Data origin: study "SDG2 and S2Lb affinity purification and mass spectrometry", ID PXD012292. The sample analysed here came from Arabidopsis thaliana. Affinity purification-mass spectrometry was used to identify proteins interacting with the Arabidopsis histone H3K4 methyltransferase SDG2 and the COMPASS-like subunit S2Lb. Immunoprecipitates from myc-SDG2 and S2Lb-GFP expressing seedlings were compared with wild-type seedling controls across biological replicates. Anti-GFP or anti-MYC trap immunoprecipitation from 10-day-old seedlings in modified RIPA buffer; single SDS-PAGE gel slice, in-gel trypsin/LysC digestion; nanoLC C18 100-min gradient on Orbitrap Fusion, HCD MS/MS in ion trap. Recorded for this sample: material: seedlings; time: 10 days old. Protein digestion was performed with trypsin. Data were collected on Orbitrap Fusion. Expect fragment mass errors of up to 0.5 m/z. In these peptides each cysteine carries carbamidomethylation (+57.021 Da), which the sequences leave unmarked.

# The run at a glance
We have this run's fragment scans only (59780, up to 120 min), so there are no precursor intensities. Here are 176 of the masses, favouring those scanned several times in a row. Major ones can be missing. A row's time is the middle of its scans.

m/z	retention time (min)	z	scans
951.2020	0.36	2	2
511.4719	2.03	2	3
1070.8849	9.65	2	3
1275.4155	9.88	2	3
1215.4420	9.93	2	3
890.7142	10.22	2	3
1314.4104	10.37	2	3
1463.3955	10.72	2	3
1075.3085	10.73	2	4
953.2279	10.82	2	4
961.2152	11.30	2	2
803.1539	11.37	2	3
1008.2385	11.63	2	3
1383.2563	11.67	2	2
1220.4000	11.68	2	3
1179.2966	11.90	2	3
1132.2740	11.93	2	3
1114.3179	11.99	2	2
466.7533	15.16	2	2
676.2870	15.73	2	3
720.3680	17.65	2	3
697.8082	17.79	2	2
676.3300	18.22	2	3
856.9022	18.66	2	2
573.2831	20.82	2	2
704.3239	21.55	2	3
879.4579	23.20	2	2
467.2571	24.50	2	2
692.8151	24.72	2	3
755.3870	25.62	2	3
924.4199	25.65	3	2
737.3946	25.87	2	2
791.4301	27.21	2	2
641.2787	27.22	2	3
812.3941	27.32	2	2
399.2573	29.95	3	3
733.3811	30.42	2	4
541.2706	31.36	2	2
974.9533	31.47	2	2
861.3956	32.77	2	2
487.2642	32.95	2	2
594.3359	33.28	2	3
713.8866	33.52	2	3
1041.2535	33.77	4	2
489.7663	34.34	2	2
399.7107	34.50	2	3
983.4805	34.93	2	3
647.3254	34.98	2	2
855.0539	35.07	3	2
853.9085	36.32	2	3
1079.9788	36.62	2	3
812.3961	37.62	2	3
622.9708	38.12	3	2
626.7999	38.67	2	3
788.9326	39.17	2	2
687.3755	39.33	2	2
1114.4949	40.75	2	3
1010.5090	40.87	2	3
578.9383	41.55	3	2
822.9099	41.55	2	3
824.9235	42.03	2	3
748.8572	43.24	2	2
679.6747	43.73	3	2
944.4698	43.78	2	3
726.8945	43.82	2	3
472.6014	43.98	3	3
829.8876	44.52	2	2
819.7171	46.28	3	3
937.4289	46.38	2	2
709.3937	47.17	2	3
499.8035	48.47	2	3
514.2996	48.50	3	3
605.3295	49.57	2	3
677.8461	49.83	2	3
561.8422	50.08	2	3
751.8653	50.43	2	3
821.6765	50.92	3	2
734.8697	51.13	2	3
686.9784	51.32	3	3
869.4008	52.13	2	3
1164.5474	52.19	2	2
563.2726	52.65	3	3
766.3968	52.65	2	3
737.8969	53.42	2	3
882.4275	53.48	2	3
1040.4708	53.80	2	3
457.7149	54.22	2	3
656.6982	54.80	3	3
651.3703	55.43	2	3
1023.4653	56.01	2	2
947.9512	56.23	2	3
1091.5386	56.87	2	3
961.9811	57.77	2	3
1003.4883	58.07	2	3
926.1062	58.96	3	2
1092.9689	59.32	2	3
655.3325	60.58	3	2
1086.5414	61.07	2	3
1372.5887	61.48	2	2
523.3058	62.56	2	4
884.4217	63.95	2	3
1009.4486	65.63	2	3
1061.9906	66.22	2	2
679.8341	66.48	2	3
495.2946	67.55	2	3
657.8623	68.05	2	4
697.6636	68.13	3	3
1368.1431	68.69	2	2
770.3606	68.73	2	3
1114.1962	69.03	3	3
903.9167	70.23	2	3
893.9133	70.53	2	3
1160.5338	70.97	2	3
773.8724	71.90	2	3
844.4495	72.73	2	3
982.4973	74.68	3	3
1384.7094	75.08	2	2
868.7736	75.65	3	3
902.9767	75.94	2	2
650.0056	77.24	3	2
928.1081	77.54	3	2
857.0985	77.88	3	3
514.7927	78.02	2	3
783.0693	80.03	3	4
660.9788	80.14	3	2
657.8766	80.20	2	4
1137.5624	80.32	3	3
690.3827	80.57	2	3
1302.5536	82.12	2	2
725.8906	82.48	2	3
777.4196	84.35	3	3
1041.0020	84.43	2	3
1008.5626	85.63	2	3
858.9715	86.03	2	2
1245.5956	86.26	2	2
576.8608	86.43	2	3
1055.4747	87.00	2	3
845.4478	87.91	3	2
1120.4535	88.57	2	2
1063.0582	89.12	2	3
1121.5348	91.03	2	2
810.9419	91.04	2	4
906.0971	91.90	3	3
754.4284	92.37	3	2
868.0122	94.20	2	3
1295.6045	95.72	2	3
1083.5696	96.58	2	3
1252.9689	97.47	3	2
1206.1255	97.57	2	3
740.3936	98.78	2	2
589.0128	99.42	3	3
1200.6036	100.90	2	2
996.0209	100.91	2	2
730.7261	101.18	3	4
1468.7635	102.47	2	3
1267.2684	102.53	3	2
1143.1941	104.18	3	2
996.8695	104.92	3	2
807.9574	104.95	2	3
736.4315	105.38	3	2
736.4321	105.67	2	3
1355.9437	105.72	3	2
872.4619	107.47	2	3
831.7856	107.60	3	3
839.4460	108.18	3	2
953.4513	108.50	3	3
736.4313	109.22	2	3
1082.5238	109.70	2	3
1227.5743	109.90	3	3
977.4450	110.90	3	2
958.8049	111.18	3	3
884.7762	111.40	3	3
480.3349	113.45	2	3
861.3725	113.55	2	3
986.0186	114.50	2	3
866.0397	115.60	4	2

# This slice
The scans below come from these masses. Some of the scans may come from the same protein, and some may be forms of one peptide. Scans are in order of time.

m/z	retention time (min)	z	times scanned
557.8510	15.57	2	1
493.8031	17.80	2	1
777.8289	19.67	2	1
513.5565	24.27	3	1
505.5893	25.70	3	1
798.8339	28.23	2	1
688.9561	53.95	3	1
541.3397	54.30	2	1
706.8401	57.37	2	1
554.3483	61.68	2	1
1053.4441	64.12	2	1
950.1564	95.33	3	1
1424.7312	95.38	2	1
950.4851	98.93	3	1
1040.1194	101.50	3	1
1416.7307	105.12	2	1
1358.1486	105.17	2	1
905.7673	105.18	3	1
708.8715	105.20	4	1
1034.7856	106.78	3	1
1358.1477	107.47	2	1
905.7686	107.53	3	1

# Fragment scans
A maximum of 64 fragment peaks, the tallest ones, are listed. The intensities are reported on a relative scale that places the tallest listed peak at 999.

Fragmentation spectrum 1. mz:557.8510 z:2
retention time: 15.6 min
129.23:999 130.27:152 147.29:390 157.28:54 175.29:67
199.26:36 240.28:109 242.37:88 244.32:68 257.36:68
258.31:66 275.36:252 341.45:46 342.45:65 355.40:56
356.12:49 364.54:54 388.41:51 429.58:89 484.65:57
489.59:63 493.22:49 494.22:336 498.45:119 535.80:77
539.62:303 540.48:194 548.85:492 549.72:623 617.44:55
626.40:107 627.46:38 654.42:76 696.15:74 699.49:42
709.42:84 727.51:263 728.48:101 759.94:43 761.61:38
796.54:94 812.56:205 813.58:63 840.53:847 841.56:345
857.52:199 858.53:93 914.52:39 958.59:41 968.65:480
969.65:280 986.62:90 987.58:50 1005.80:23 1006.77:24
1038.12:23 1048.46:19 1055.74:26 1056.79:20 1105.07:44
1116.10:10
Identified fragments: {"y1": 147.29, "y2": 275.36, "y3": 388.41, "y5": 617.44, "y8": 958.59, "b4": 498.45, "b5": 626.40, "b6": 727.51, "b7": 840.53, "b8": 968.65, "y2-H2O": 257.36, "b6-H2O": 709.42, "a1": 129.23, "a3": 341.45, "a6": 699.49, "a7": 812.56, "parent-H2O++": 548.85, "b5 isotope": 627.46, "b7 isotope": 841.56, "b8 isotope": 969.65}
Proposed peptide: RVIEQTLKK
Match probability: 0.99
Next best: none in contention

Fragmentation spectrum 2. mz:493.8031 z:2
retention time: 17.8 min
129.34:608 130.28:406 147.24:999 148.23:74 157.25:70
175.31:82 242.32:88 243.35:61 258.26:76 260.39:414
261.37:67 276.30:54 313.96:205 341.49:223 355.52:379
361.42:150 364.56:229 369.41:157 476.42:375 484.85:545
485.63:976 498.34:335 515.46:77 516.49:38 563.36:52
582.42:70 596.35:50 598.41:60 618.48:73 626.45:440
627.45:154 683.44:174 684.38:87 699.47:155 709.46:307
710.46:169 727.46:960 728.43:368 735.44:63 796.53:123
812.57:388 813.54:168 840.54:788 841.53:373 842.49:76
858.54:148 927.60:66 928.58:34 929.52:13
Compared with scan 1, this peptide measures about 128.10 Da lighter. Shared peaks include scan 1's b4, b5, b6, b7 and y1. Shifted by that mass: that scan's y3 to 260.39 (y2 here).
Identified fragments: {"y1": 147.24, "y2": 260.39, "y3": 361.42, "y5": 618.48, "b3": 369.41, "b4": 498.34, "b5": 626.45, "b5++": 313.96, "b6": 727.46, "b6++": 364.56, "b7": 840.54, "y2-H2O": 242.32, "b6-H2O": 709.46, "a5": 598.41, "a6": 699.47, "parent-H2O++": 484.85, "b5 isotope": 627.45, "b6 isotope": 728.43, "b7 isotope": 841.53}
Proposed peptide: RVIEQTLK
Match probability: 0.98
Next best: none in contention

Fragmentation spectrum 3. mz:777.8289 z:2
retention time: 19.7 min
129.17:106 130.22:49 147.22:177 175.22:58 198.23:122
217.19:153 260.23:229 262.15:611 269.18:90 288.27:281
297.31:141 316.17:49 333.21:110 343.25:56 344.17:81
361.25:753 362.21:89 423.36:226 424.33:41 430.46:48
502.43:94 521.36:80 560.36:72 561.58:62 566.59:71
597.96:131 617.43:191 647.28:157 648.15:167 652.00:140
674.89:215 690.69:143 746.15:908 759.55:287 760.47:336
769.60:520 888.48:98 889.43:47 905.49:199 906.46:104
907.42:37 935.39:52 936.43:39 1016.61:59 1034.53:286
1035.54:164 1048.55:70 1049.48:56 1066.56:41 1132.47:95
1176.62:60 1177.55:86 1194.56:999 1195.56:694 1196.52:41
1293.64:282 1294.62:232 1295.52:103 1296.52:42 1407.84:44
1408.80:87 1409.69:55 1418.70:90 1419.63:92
Identified fragments: {"y1": 147.22, "y2": 260.23, "y3": 423.36, "y4": 560.36, "y5": 617.43, "y7": 905.49, "y8": 1034.53, "y9": 1194.56, "y9++": 597.96, "y10": 1293.64, "y10++": 647.28, "y11": 1407.84, "b2": 262.15, "b3": 361.25, "b4": 521.36, "b9": 1132.47, "y1-H2O": 129.17, "y7-NH3": 888.48, "y8-H2O": 1016.61, "y9-H2O": 1176.62, "y9-NH3": 1177.55, "b3-H2O": 343.25, "b3-NH3": 344.17, "a3": 333.21, "y6-NH3 or b6-H2O": 760.47, "b3 isotope": 362.21, "y3 isotope": 424.33, "y7-NH3 isotope": 889.43, "y7 isotope": 906.46, "y8 isotope": 1035.54, "y9 isotope": 1195.56, "y10 isotope": 1294.62}
Proposed peptide: M(ox)NVCEQCGHYLK
Match probability: 0.99
Next best: none in contention

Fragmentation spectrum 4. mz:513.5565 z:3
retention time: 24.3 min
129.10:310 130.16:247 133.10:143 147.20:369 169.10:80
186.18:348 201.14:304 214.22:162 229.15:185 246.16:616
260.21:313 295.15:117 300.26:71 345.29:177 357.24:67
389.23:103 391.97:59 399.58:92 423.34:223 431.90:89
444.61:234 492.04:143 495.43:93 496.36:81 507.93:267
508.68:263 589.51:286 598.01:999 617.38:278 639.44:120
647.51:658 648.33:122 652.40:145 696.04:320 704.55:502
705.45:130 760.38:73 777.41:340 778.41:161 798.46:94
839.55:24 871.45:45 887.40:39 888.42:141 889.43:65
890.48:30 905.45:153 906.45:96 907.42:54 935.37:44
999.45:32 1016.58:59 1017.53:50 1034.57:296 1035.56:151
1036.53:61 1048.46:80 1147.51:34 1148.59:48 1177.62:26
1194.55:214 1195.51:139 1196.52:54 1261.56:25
Relative to scan 3, this peptide measures about 16.00 Da lighter. Recurring here: scan 3's y2, y3, y5, y7, y8, y9, y9++ and y10++. Shifted by that mass: that scan's b2 to 246.16, b3 to 345.29.
Identified fragments: {"y1": 147.20, "y2": 260.21, "y3": 423.34, "y5": 617.38, "y6": 777.41, "y6++": 389.23, "y7": 905.45, "y8": 1034.57, "y9": 1194.55, "y9++": 598.01, "y10++": 647.51, "y10+++": 431.90, "y11++": 704.55, "b2": 246.16, "b3": 345.29, "y1-H2O": 129.10, "y6-NH3": 760.38, "y7-NH3": 888.42, "y8-H2O": 1016.58, "y9-NH3": 1177.62, "b2-NH3": 229.15, "b10-H2O": 1261.56, "parent-H2O+++": 507.93, "y6 isotope": 778.41, "y7-NH3 isotope": 889.43, "y7 isotope": 906.45, "y8 isotope": 1035.56, "y9 isotope": 1195.51}
Proposed peptide: MNVCEQCGHYLK
Match probability: 0.99
Next best: none in contention

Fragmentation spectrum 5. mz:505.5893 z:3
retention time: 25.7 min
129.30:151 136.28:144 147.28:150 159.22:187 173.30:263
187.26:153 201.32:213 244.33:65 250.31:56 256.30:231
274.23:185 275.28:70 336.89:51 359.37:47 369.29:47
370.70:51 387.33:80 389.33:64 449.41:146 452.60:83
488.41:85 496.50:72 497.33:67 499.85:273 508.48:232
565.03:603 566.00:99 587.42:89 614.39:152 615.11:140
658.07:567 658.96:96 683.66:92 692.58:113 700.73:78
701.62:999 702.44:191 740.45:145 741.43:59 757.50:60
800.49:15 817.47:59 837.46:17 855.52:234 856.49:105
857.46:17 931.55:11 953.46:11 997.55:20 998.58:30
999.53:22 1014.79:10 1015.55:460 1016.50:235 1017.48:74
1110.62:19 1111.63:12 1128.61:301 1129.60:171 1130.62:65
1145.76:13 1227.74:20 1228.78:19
Identified fragments: {"y1": 147.28, "y4": 449.41, "y6": 740.45, "y6++": 370.70, "y7": 855.52, "y8": 1015.55, "y8++": 508.48, "y9": 1128.61, "y9++": 565.03, "y10": 1227.74, "y10++": 614.39, "y11++": 658.07, "y12++": 701.62, "b2": 201.32, "b4": 387.33, "y8-H2O": 997.55, "y8-NH3": 998.58, "y12-H2O++": 692.58, "b4-H2O": 369.29, "b7-H2O": 757.50, "a2": 173.30, "a4": 359.37, "imm Y": 136.28, "y6 isotope": 741.43, "y7 isotope": 856.49, "y8-NH3 isotope": 999.53, "y8 isotope": 1016.50, "y9 isotope": 1129.60, "y10 isotope": 1228.78}
Proposed peptide: ISSVLCDYQSSKK
Match probability: 0.99
Next best: none in contention

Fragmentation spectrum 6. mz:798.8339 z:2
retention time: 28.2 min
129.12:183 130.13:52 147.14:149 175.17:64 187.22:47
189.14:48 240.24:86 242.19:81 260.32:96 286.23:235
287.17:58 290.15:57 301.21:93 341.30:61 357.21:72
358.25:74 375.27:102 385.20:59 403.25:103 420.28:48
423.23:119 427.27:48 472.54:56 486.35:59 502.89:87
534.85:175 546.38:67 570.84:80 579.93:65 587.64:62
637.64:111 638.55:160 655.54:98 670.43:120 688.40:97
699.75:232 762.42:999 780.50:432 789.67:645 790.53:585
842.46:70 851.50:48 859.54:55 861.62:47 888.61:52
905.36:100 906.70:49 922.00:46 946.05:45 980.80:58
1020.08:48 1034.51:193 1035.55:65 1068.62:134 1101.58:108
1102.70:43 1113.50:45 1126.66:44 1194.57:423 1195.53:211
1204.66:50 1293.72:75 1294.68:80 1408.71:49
Against scan 3, the neutral mass is about 42.01 Da heavier. Recurring here: scan 3's y1, y2, y3, y7, y8, y9 and y10. Moved by the same mass: scan 3's b3 to 403.25.
Identified fragments: {"y1": 147.14, "y2": 260.32, "y3": 423.23, "y7": 905.36, "y8": 1034.51, "y9": 1194.57, "y10": 1293.72, "b3": 403.25, "y1-H2O": 129.12, "y2-H2O": 242.19, "y10-H2O++": 638.55, "b2-H2O": 286.23, "b3-H2O": 385.20, "b4-NH3": 546.38, "a3": 375.27, "parent-H2O++": 789.67, "y8 isotope": 1035.55, "y9 isotope": 1195.53}
Proposed peptide: (ac)-M(ox)NVCEQCGHYLK
Match probability: 0.50
Next best: none in contention

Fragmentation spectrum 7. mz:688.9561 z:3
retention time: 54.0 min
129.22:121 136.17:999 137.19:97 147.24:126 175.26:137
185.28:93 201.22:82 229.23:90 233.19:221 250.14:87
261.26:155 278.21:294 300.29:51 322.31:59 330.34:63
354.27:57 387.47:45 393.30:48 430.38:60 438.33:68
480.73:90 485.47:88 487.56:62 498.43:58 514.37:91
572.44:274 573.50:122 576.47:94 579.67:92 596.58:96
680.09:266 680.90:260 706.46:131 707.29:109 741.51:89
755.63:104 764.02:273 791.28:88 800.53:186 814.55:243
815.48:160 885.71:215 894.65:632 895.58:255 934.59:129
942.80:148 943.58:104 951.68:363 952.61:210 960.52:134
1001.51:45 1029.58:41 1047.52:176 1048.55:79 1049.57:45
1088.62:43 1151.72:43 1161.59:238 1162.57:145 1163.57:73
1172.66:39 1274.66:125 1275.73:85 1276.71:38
Identified fragments: {"y1": 175.26, "y2": 322.31, "y3": 485.47, "y4": 572.44, "y6": 800.53, "y7": 960.52, "y8": 1047.52, "y9": 1161.59, "y10": 1274.66, "y11++": 706.46, "y12++": 764.02, "y13++": 814.55, "y14++": 894.65, "y15++": 951.68, "b2": 278.21, "b3": 438.33, "b6": 791.28, "y8-H2O": 1029.58, "b8-NH3": 1001.51, "a2": 250.14, "imm Y": 136.17, "y4 isotope": 573.50, "y8 isotope": 1048.55, "y9 isotope": 1162.57, "y10 isotope": 1275.73}
Proposed peptide: YNCTN(deam)HINSCIDSYFR
Match probability: 0.95
Next best: none in contention

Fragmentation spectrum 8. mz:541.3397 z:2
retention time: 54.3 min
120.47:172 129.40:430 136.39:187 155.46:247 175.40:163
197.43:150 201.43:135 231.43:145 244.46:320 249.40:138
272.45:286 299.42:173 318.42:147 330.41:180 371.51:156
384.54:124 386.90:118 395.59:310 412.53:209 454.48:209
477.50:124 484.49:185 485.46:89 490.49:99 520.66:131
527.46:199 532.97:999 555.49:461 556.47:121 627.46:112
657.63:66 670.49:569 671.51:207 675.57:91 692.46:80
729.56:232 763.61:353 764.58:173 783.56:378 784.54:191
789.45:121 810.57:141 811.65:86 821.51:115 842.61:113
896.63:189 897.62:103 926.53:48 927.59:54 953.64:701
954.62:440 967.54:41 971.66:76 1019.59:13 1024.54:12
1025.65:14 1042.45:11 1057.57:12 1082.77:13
Identified fragments: {"y3": 371.51, "y4": 484.49, "y5": 555.49, "y6": 670.49, "y7": 783.56, "y8": 896.63, "y9": 953.64, "y9++": 477.50, "b3": 299.42, "b4": 412.53, "b5": 527.46, "b8": 810.57, "b9++": 454.48, "y5 isotope": 556.47, "y6 isotope": 671.51, "y7 isotope": 784.54, "b8 isotope": 811.65, "y8 isotope": 897.62, "y9 isotope": 954.62}
Proposed peptide: KGLLDAIVPR
Match probability: 0.99
Next best: none in contention

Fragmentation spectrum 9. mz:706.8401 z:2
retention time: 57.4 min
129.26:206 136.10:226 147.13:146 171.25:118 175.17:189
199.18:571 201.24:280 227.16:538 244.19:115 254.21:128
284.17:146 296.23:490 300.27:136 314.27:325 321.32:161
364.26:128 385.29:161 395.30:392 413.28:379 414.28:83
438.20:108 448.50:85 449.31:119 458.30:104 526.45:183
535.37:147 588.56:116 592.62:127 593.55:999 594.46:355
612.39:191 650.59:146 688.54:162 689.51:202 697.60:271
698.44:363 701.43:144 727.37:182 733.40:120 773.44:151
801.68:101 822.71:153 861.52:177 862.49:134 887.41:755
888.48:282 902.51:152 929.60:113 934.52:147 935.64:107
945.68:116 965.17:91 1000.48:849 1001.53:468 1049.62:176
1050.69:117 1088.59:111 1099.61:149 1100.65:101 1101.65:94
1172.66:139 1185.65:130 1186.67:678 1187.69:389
Identified fragments: {"y1": 147.13, "y3": 321.32, "y4": 449.31, "y5": 612.39, "y6": 727.37, "y6++": 364.26, "y7": 887.41, "y8": 1000.48, "y9": 1099.61, "y10": 1186.67, "b2": 227.16, "b3": 314.27, "b4": 413.28, "b5": 526.45, "b3-H2O": 296.23, "b4-H2O": 395.30, "a2": 199.18, "a4": 385.29, "a7": 773.44, "imm Y": 136.10, "b4 isotope": 414.28, "y7 isotope": 888.48, "y8 isotope": 1001.53, "y9 isotope": 1100.65, "y10 isotope": 1187.69}
Proposed peptide: (+26)-ISSVLCDYQSSK
Match probability: 0.80
Next best: none in contention

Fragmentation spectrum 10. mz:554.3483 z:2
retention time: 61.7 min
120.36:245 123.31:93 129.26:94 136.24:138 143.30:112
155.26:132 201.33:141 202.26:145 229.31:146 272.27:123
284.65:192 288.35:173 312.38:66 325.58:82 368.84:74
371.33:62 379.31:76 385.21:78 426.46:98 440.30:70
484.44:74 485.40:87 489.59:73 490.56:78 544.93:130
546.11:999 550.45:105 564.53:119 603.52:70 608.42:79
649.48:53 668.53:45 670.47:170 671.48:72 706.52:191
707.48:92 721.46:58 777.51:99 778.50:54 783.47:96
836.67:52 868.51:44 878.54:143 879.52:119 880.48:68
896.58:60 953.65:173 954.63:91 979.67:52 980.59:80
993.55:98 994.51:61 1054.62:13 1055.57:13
Compared with scan 8, the neutral mass is about 26.02 Da heavier. Shared peaks include scan 8's y3, y4, y6, y7, y8 and y9. Shifted by that mass: scan 8's b8 to 836.67.
Identified fragments: {"y2": 272.27, "y3": 371.33, "y4": 484.44, "y6": 670.47, "y7": 783.47, "y8": 896.58, "y9": 953.65, "b1": 155.26, "b8": 836.67, "y8-H2O": 878.54, "y6 isotope": 671.48, "y9 isotope": 954.63}
Proposed peptide: (+26)-KGLLDAIVPR
Match probability: 0.85
Next best: none in contention

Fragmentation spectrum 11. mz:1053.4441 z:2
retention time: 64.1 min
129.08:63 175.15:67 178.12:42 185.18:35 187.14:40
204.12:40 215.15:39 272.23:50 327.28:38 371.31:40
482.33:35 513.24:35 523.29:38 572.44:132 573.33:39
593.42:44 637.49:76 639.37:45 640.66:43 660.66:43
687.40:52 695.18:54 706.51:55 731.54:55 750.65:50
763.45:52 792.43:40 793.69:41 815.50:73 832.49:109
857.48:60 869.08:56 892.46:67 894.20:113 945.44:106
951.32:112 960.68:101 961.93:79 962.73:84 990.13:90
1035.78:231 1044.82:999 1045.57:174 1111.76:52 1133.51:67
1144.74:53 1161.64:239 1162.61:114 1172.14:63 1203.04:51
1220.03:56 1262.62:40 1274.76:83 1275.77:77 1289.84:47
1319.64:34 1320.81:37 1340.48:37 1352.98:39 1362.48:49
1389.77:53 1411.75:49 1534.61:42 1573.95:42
Relative to scan 7, this peptide measures about 41.03 Da heavier. Shared peaks include scan 7's y1, y4, y7, y9, y10, y11++, y14++ and y15++. Moved by the same mass: scan 7's b6 to 832.49.
Identified fragments: {"y1": 175.15, "y4": 572.44, "y5": 687.40, "y7": 960.68, "y9": 1161.64, "y10": 1274.76, "y11": 1411.75, "y11++": 706.51, "y12++": 763.45, "y14++": 894.20, "y15++": 951.32, "b5": 695.18, "b6": 832.49, "b7": 945.44, "b12": 1534.61, "y9-NH3": 1144.74, "b6-NH3": 815.50, "a1": 178.12, "parent-H2O++": 1044.82, "y4 isotope": 573.33, "y9 isotope": 1162.61, "y10 isotope": 1275.77}
Proposed peptide: (ac)-YNCTNHINSCIDSYFR
Match probability: 0.85
Next best: none in contention

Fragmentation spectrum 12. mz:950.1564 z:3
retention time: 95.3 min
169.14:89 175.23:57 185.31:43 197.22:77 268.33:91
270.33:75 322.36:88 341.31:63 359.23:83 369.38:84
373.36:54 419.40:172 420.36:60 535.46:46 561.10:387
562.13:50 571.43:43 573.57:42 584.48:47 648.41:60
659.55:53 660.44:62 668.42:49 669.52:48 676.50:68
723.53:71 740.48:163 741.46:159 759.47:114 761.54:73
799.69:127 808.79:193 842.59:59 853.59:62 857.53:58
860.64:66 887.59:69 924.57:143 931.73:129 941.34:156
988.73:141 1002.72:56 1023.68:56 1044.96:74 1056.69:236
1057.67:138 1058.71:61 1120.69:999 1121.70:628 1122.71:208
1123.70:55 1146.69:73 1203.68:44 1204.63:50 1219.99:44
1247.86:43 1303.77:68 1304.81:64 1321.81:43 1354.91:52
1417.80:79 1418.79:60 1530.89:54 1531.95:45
Identified fragments: {"y2": 322.36, "y4": 584.48, "y6": 740.48, "y7": 853.59, "y8": 924.57, "y9": 1023.68, "y10": 1120.69, "y10++": 561.10, "b4": 373.36, "b7": 660.44, "b9": 887.59, "b10": 988.73, "b12": 1146.69, "b13": 1203.68, "b17++": 808.79, "y3-H2O": 419.40, "b6-H2O": 571.43, "b17-H2O++": 799.69, "b8 or y14++": 759.47, "y10 isotope": 1121.70}
Proposed peptide: TTGLTDAVQTGTGQLNGIPVALGVM(ox)DFR
Match probability: 0.99
Next best: none in contention

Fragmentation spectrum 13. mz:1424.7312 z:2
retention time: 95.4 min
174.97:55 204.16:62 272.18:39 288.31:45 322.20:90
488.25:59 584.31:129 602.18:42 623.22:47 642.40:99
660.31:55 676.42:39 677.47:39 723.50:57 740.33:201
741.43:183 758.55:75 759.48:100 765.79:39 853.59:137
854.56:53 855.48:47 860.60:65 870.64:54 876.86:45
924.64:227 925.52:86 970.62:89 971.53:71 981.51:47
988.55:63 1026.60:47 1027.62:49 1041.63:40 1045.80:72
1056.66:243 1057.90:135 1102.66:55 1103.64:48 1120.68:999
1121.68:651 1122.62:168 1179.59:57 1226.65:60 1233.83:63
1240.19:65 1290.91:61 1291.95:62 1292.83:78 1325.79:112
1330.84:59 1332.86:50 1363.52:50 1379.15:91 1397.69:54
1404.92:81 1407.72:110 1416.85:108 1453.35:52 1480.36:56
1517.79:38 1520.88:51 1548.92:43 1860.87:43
Same neutral mass as scan 12, at another charge and at about the same time. Recurring here: that scan's b7, b10, y2, y4, y6, y7, y8 and y10.
Identified fragments: {"y2": 322.20, "y4": 584.31, "y6": 740.33, "y7": 853.59, "y8": 924.64, "y10": 1120.68, "y11": 1233.83, "y12": 1290.91, "y13": 1404.92, "y14": 1517.79, "y18": 1860.87, "y19++": 981.51, "b7": 660.31, "b8": 759.48, "b10": 988.55, "y6-NH3": 723.50, "y10-H2O": 1102.66, "b7-H2O": 642.40, "b9-NH3": 870.64, "b10-H2O": 970.62, "b11-H2O": 1027.62, "y7 isotope": 854.56, "y8 isotope": 925.52, "y10 isotope": 1121.68, "y12 isotope": 1291.95}
Proposed peptide: TTGLTDAVQTGTGQLNGIPVALGVM(ox)DFR
Match probability: 0.99
Next best: none in contention

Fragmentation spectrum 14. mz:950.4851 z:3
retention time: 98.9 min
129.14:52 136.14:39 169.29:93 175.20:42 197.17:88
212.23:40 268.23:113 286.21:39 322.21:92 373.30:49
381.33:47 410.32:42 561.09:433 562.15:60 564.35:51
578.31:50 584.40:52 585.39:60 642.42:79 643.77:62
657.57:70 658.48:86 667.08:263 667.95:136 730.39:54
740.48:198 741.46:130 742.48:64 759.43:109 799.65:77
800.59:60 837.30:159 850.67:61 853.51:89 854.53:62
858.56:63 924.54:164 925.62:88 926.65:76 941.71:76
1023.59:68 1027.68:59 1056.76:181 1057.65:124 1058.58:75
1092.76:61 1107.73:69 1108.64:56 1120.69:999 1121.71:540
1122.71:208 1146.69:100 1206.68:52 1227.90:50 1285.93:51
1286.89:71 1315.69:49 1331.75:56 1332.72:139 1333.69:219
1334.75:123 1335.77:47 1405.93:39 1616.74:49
Against scan 13, this peptide measures about 0.99 Da heavier. Shared peaks include that scan's b8, y2, y4, y6, y7, y8 and y10.
Identified fragments: {"y2": 322.21, "y4": 584.40, "y6": 740.48, "y7": 853.51, "y8": 924.54, "y9": 1023.59, "y10": 1120.69, "y10++": 561.09, "y13": 1405.93, "b4": 373.30, "b8": 759.43, "b12": 1146.69, "b14": 1331.75, "b17": 1616.74, "y25-H2O++": 1286.89, "b7-H2O": 642.42, "b11-H2O": 1027.68, "b14-H2O++": 657.57, "y7 isotope": 854.53, "y8 isotope": 925.62, "y10 isotope": 1121.71}
Proposed peptide: TTGLTDAVQTGTGQLN(deam)GIPVALGVM(ox)DFR
Match probability: 0.65
Next best: TTGLTDAVQTGTGQ(deam)LNGIPVALGVM(ox)DFR (0.25); TTGLTDAVQ(deam)TGTGQLNGIPVALGVM(ox)DFR (0.05)

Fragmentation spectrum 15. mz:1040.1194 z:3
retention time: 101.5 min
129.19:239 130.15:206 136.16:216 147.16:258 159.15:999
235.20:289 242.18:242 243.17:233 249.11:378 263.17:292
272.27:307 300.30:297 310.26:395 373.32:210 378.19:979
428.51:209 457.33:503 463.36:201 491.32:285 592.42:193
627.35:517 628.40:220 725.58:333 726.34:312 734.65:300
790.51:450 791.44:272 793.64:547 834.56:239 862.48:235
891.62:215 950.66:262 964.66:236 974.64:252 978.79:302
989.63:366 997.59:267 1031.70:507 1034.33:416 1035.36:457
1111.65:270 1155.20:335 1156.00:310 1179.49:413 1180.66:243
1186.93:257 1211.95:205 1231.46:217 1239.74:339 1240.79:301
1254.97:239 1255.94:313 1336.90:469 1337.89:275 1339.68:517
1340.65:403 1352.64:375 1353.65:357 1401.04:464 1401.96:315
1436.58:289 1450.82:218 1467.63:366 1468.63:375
Identified fragments: {"y1": 147.16, "y2": 310.26, "y3": 457.33, "y5": 627.35, "y6": 790.51, "y7": 950.66, "y9": 1179.49, "y10": 1339.68, "y11": 1467.63, "b2": 263.17, "b3": 378.19, "b4": 491.32, "b5": 592.42, "b7": 834.56, "b8": 997.59, "b9": 1111.65, "b10": 1239.74, "b11": 1352.64, "y1-H2O": 129.19, "a2": 235.20, "a4": 463.36, "parent-H2O+++": 1034.33, "imm Y": 136.16, "imm W": 159.15, "y5 isotope": 628.40, "y6 isotope": 791.44, "y9 isotope": 1180.66, "b10 isotope": 1240.79, "y10 isotope": 1340.65, "b11 isotope": 1353.65, "y11 isotope": 1468.63}
Proposed peptide: DFDITQNYNQLWIQCDNCYGLM(ox)YK
Match probability: 0.99
Next best: none in contention

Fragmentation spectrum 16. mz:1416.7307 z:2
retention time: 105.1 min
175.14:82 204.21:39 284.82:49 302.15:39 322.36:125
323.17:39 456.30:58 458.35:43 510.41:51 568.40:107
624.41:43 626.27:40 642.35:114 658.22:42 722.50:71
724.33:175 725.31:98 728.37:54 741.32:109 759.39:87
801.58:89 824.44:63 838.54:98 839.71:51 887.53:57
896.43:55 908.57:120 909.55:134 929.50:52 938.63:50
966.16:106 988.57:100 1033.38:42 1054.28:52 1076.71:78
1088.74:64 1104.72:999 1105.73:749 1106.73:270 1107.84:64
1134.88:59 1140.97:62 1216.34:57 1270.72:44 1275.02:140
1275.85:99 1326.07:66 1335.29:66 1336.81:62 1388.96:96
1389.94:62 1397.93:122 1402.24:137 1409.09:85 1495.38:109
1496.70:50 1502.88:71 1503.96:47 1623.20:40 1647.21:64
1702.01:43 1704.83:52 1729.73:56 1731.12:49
Compared with scan 12, the neutral mass is about 16.00 Da lighter. The peaks in common include scan 12's b9, b10 and y2. Moved by the same mass: scan 12's y4 to 568.40, y6 to 724.33, y8 to 908.57, y10 to 1104.72.
Identified fragments: {"y2": 322.36, "y4": 568.40, "y6": 724.33, "y8": 908.57, "y10": 1104.72, "y12": 1275.02, "y13": 1388.96, "b8": 759.39, "b9": 887.53, "b10": 988.57, "b5-H2O": 456.30, "b7-H2O": 642.35, "b8-H2O": 741.32, "y1 or a2": 175.14, "y6 isotope": 725.31, "y10 isotope": 1105.73, "y12 isotope": 1275.85, "y13 isotope": 1389.94}
Proposed peptide: TTGLTDAVQTGTGQLNGIPVALGVMDFR
Match probability: 0.90
Next best: none in contention

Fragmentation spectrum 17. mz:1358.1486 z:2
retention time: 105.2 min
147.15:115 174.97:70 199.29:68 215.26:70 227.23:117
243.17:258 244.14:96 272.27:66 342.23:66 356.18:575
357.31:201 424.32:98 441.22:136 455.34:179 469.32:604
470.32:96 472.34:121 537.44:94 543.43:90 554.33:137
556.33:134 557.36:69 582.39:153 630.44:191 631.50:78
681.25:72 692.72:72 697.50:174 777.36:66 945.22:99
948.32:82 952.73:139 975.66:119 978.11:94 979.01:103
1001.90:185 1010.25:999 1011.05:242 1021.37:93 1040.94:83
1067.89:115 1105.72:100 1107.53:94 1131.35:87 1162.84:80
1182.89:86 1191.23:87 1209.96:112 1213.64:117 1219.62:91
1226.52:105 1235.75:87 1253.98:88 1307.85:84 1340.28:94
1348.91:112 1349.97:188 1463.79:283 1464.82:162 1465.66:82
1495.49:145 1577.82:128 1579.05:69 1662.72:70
Identified fragments: {"y1": 147.15, "y4": 472.34, "y5": 543.43, "y6": 630.44, "y9": 975.66, "y11": 1219.62, "y13": 1463.79, "y14": 1577.82, "y18++": 1010.25, "y19++": 1067.89, "b2": 243.17, "b3": 356.18, "b4": 469.32, "b5": 582.39, "b6": 697.50, "b9": 952.73, "y4-NH3": 455.34, "b11-NH3": 1235.75, "a2": 215.26, "a5": 554.33, "b4 isotope": 470.32, "y6 isotope": 631.50, "y13 isotope": 1464.82}
Proposed peptide: IELLIDPGTWNPM(ox)DEDMVSADPIK
Match probability: 0.90
Next best: IELLIDPGTWNPMDEDM(ox)VSADPIK (0.05)

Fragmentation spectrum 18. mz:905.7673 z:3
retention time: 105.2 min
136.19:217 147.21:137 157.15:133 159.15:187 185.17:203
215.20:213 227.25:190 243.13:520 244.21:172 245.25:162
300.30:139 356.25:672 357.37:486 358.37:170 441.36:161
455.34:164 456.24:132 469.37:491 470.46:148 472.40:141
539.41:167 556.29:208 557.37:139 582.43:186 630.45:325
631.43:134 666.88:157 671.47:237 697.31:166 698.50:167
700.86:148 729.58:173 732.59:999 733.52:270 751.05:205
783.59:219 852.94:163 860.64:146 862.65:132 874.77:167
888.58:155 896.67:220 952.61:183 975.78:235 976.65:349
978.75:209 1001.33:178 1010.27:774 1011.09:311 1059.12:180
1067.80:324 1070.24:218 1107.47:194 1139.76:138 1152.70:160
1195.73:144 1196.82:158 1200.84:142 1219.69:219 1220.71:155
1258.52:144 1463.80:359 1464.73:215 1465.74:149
The same neutral mass as scan 17, at another charge and at about the same time. The peaks in common include scan 17's y1, y4, y6, y9, y11, y13, y18++ and y19++.
Identified fragments: {"y1": 147.21, "y4": 472.40, "y6": 630.45, "y7": 729.58, "y8": 860.64, "y9": 975.78, "y11": 1219.69, "y13": 1463.80, "y13++": 732.59, "y18++": 1010.27, "y19++": 1067.80, "b2": 243.13, "b3": 356.25, "b4": 469.37, "b5": 582.43, "b9": 952.61, "y4-NH3": 455.34, "a2": 215.20, "a4": 441.36, "imm W": 159.15, "b4 isotope": 470.46, "y6 isotope": 631.43, "y11 isotope": 1220.71, "y13 isotope": 1464.73}
Proposed peptide: IELLIDPGTWNPM(ox)DEDMVSADPIK
Match probability: 0.95
Next best: none in contention

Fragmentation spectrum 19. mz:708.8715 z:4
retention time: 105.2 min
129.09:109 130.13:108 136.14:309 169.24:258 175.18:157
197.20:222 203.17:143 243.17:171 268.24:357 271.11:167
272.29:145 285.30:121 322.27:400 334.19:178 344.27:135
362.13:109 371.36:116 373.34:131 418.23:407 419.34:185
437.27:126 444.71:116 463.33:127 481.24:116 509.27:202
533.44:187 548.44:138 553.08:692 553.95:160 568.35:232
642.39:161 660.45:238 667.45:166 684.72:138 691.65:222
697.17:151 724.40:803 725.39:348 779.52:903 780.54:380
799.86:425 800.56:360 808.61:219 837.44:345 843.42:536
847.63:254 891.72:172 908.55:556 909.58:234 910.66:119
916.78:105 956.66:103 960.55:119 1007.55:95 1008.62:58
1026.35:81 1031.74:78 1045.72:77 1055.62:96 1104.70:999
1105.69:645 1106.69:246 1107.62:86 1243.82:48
Same neutral mass as scan 16, in a different charge state and at about the same time. Recurring here: scan 16's y2, y4, y6, y8 and y10.
Identified fragments: {"y1": 175.18, "y2": 322.27, "y3": 437.27, "y4": 568.35, "y5": 667.45, "y6": 724.40, "y7": 837.44, "y8": 908.55, "y9": 1007.55, "y10": 1104.70, "y10++": 553.08, "b2": 203.17, "b4": 373.34, "b7": 660.45, "b11": 1045.72, "b17++": 808.61, "b7-H2O": 642.39, "a10": 960.55, "y6 isotope": 725.39, "y8 isotope": 909.58, "y9 isotope": 1008.62, "y10 isotope": 1105.69}
Proposed peptide: TTGLTDAVQTGTGQLNGIPVALGVMDFR
Match probability: 0.99
Next best: none in contention

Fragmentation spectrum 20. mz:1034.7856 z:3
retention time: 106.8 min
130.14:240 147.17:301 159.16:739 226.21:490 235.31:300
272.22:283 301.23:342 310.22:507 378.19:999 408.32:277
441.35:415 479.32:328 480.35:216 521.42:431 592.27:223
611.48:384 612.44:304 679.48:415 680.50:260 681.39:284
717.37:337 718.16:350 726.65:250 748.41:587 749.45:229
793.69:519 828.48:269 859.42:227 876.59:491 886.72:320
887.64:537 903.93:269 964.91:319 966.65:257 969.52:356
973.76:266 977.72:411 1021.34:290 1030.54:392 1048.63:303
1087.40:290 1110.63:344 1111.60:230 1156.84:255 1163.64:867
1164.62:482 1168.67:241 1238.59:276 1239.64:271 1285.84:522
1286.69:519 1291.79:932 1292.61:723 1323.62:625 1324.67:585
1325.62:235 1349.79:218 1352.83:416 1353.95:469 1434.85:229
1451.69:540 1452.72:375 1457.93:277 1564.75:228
Relative to scan 15, the neutral mass is about 16.00 Da lighter. Recurring here: that scan's b3, b5, b11, y1 and y2. Moved by the same mass: that scan's y3 to 441.35, y5 to 611.48, y9 to 1163.64, y10 to 1323.62, y11 to 1451.69.
Identified fragments: {"y1": 147.17, "y2": 310.22, "y3": 441.35, "y5": 611.48, "y8": 1048.63, "y9": 1163.64, "y10": 1323.62, "y11": 1451.69, "y11++": 726.65, "y12": 1564.75, "b3": 378.19, "b5": 592.27, "b11": 1352.83, "y1-NH3": 130.14, "y8-H2O": 1030.54, "a2": 235.31, "imm W": 159.16, "y9 isotope": 1164.62, "y10 isotope": 1324.67, "y11 isotope": 1452.72}
Proposed peptide: DFDITQNYNQLWIQCDNCYGLMYK
Match probability: 0.99
Next best: none in contention

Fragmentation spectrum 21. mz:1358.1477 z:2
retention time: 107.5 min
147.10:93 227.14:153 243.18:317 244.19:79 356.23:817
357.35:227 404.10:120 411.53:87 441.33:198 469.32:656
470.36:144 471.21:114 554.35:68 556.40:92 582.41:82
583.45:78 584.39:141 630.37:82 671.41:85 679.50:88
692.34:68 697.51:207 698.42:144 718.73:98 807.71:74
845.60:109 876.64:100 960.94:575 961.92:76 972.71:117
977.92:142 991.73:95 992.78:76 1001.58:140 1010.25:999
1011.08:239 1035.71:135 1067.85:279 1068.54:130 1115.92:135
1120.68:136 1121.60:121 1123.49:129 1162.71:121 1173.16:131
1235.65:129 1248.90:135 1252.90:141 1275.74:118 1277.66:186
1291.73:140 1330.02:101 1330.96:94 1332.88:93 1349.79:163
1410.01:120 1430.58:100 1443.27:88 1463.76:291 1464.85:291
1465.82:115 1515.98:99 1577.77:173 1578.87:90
Same neutral mass as scan 18, in a different charge state, but 2 min later. A modification may sit on another residue here, which would move the fragments between the two sites. Recurring here: scan 18's b2, b3, b4, b5, y1, y6, y13 and y18++.
Identified fragments: {"y1": 147.10, "y3": 357.35, "y6": 630.37, "y8": 876.64, "y11": 1235.65, "y13": 1463.76, "y14": 1577.77, "y18++": 1010.25, "b2": 243.18, "b3": 356.23, "b4": 469.32, "b5": 582.41, "b6": 697.51, "b12": 1349.79, "b6-H2O": 679.50, "a4": 441.33, "a5": 554.35, "b10-H2O or y10": 1120.68, "b4 isotope": 470.36, "y13 isotope": 1464.85}
Proposed peptide: IELLIDPGTWNPMDEDM(ox)VSADPIK
Match probability: 0.98
Next best: none in contention

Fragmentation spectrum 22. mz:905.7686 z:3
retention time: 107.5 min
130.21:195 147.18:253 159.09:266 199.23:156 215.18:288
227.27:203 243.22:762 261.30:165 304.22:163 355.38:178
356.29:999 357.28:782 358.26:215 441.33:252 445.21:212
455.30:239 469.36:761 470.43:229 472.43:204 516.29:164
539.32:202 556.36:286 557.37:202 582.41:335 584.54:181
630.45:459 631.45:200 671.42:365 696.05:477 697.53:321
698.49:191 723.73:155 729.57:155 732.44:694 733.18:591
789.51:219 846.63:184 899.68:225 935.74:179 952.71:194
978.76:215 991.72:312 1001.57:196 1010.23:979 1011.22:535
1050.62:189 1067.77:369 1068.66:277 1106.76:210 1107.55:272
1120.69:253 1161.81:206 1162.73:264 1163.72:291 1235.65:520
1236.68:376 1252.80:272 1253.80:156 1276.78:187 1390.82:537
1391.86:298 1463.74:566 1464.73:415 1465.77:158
Same neutral mass as scan 17, in a different charge state, but 2 min later. A modification may sit on another residue here, which would move the fragments between the two sites. The peaks in common include scan 17's b5, b6, y1, y4, y6, y13, y18++ and y19++.
Identified fragments: {"y1": 147.18, "y4": 472.43, "y6": 630.45, "y7": 729.57, "y9": 991.72, "y11": 1235.65, "y13": 1463.74, "y13++": 732.44, "y18++": 1010.23, "y19++": 1067.77, "b2": 243.22, "b3": 356.29, "b4": 469.36, "b5": 582.41, "b6": 697.53, "b11": 1252.80, "y1-NH3": 130.21, "y4-NH3": 455.30, "a2": 215.18, "y14++ or b14-H2O++": 789.51, "b9 or y17-H2O++": 952.71, "y10 or b10-H2O": 1120.69, "imm W": 159.09, "b4 isotope": 470.43, "y6 isotope": 631.45, "b6 isotope": 698.49, "y11 isotope": 1236.68, "b11 isotope": 1253.80, "y13 isotope": 1464.73}
Proposed peptide: IELLIDPGTWNPMDEDM(ox)VSADPIK
Match probability: 0.98
Next best: none in contention

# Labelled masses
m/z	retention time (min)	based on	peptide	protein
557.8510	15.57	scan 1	RVIEQTLKK	accD
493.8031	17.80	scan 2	RVIEQTLK	accD
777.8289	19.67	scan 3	M(ox)NVCEQCGHYLK	accD
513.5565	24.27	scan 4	MNVCEQCGHYLK	accD
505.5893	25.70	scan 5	ISSVLCDYQSSKK	accD
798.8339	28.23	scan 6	(ac)-M(ox)NVCEQCGHYLK (uncertain)	accD, if the peptide is right
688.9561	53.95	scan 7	YNCTN(deam)HINSCIDSYFR	accD
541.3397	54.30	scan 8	KGLLDAIVPR	accD
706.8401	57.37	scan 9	(+26)-ISSVLCDYQSSK (uncertain)	accD, if the peptide is right
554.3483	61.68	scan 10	(+26)-KGLLDAIVPR	accD
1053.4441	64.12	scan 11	(ac)-YNCTNHINSCIDSYFR	accD
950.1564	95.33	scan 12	TTGLTDAVQTGTGQLNGIPVALGVM(ox)DFR	accD
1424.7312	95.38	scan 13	TTGLTDAVQTGTGQLNGIPVALGVM(ox)DFR	accD
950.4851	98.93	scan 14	TTGLTDAVQTGTGQLN(deam)GIPVALGVM(ox)DFR (site uncertain)	accD
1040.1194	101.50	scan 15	DFDITQNYNQLWIQCDNCYGLM(ox)YK	accD
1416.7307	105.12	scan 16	TTGLTDAVQTGTGQLNGIPVALGVMDFR	accD
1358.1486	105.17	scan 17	IELLIDPGTWNPM(ox)DEDMVSADPIK (site uncertain)	accD
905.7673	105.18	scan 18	IELLIDPGTWNPM(ox)DEDMVSADPIK	accD
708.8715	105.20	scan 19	TTGLTDAVQTGTGQLNGIPVALGVMDFR	accD
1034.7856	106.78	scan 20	DFDITQNYNQLWIQCDNCYGLMYK	accD
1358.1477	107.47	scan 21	IELLIDPGTWNPMDEDM(ox)VSADPIK	accD
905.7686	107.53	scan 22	IELLIDPGTWNPMDEDM(ox)VSADPIK	accD

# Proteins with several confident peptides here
- Scans 1, 2, 3, 4, 5, 7, 8, 10, 11, 12, 13, 14, 15, 16, 17, 18, 19, 20, 21 and 22: 9 peptides of Acetyl-coenzyme A carboxylase carboxyl transferase subunit beta, chloroplastic (accD, P56765). These scans cover residues 148-163, 217-240, 244-255, 262-285, 303-330, 382-394, 434-442 and 457-466 of its 488 residues. Scans 6 and 9 may belong here too.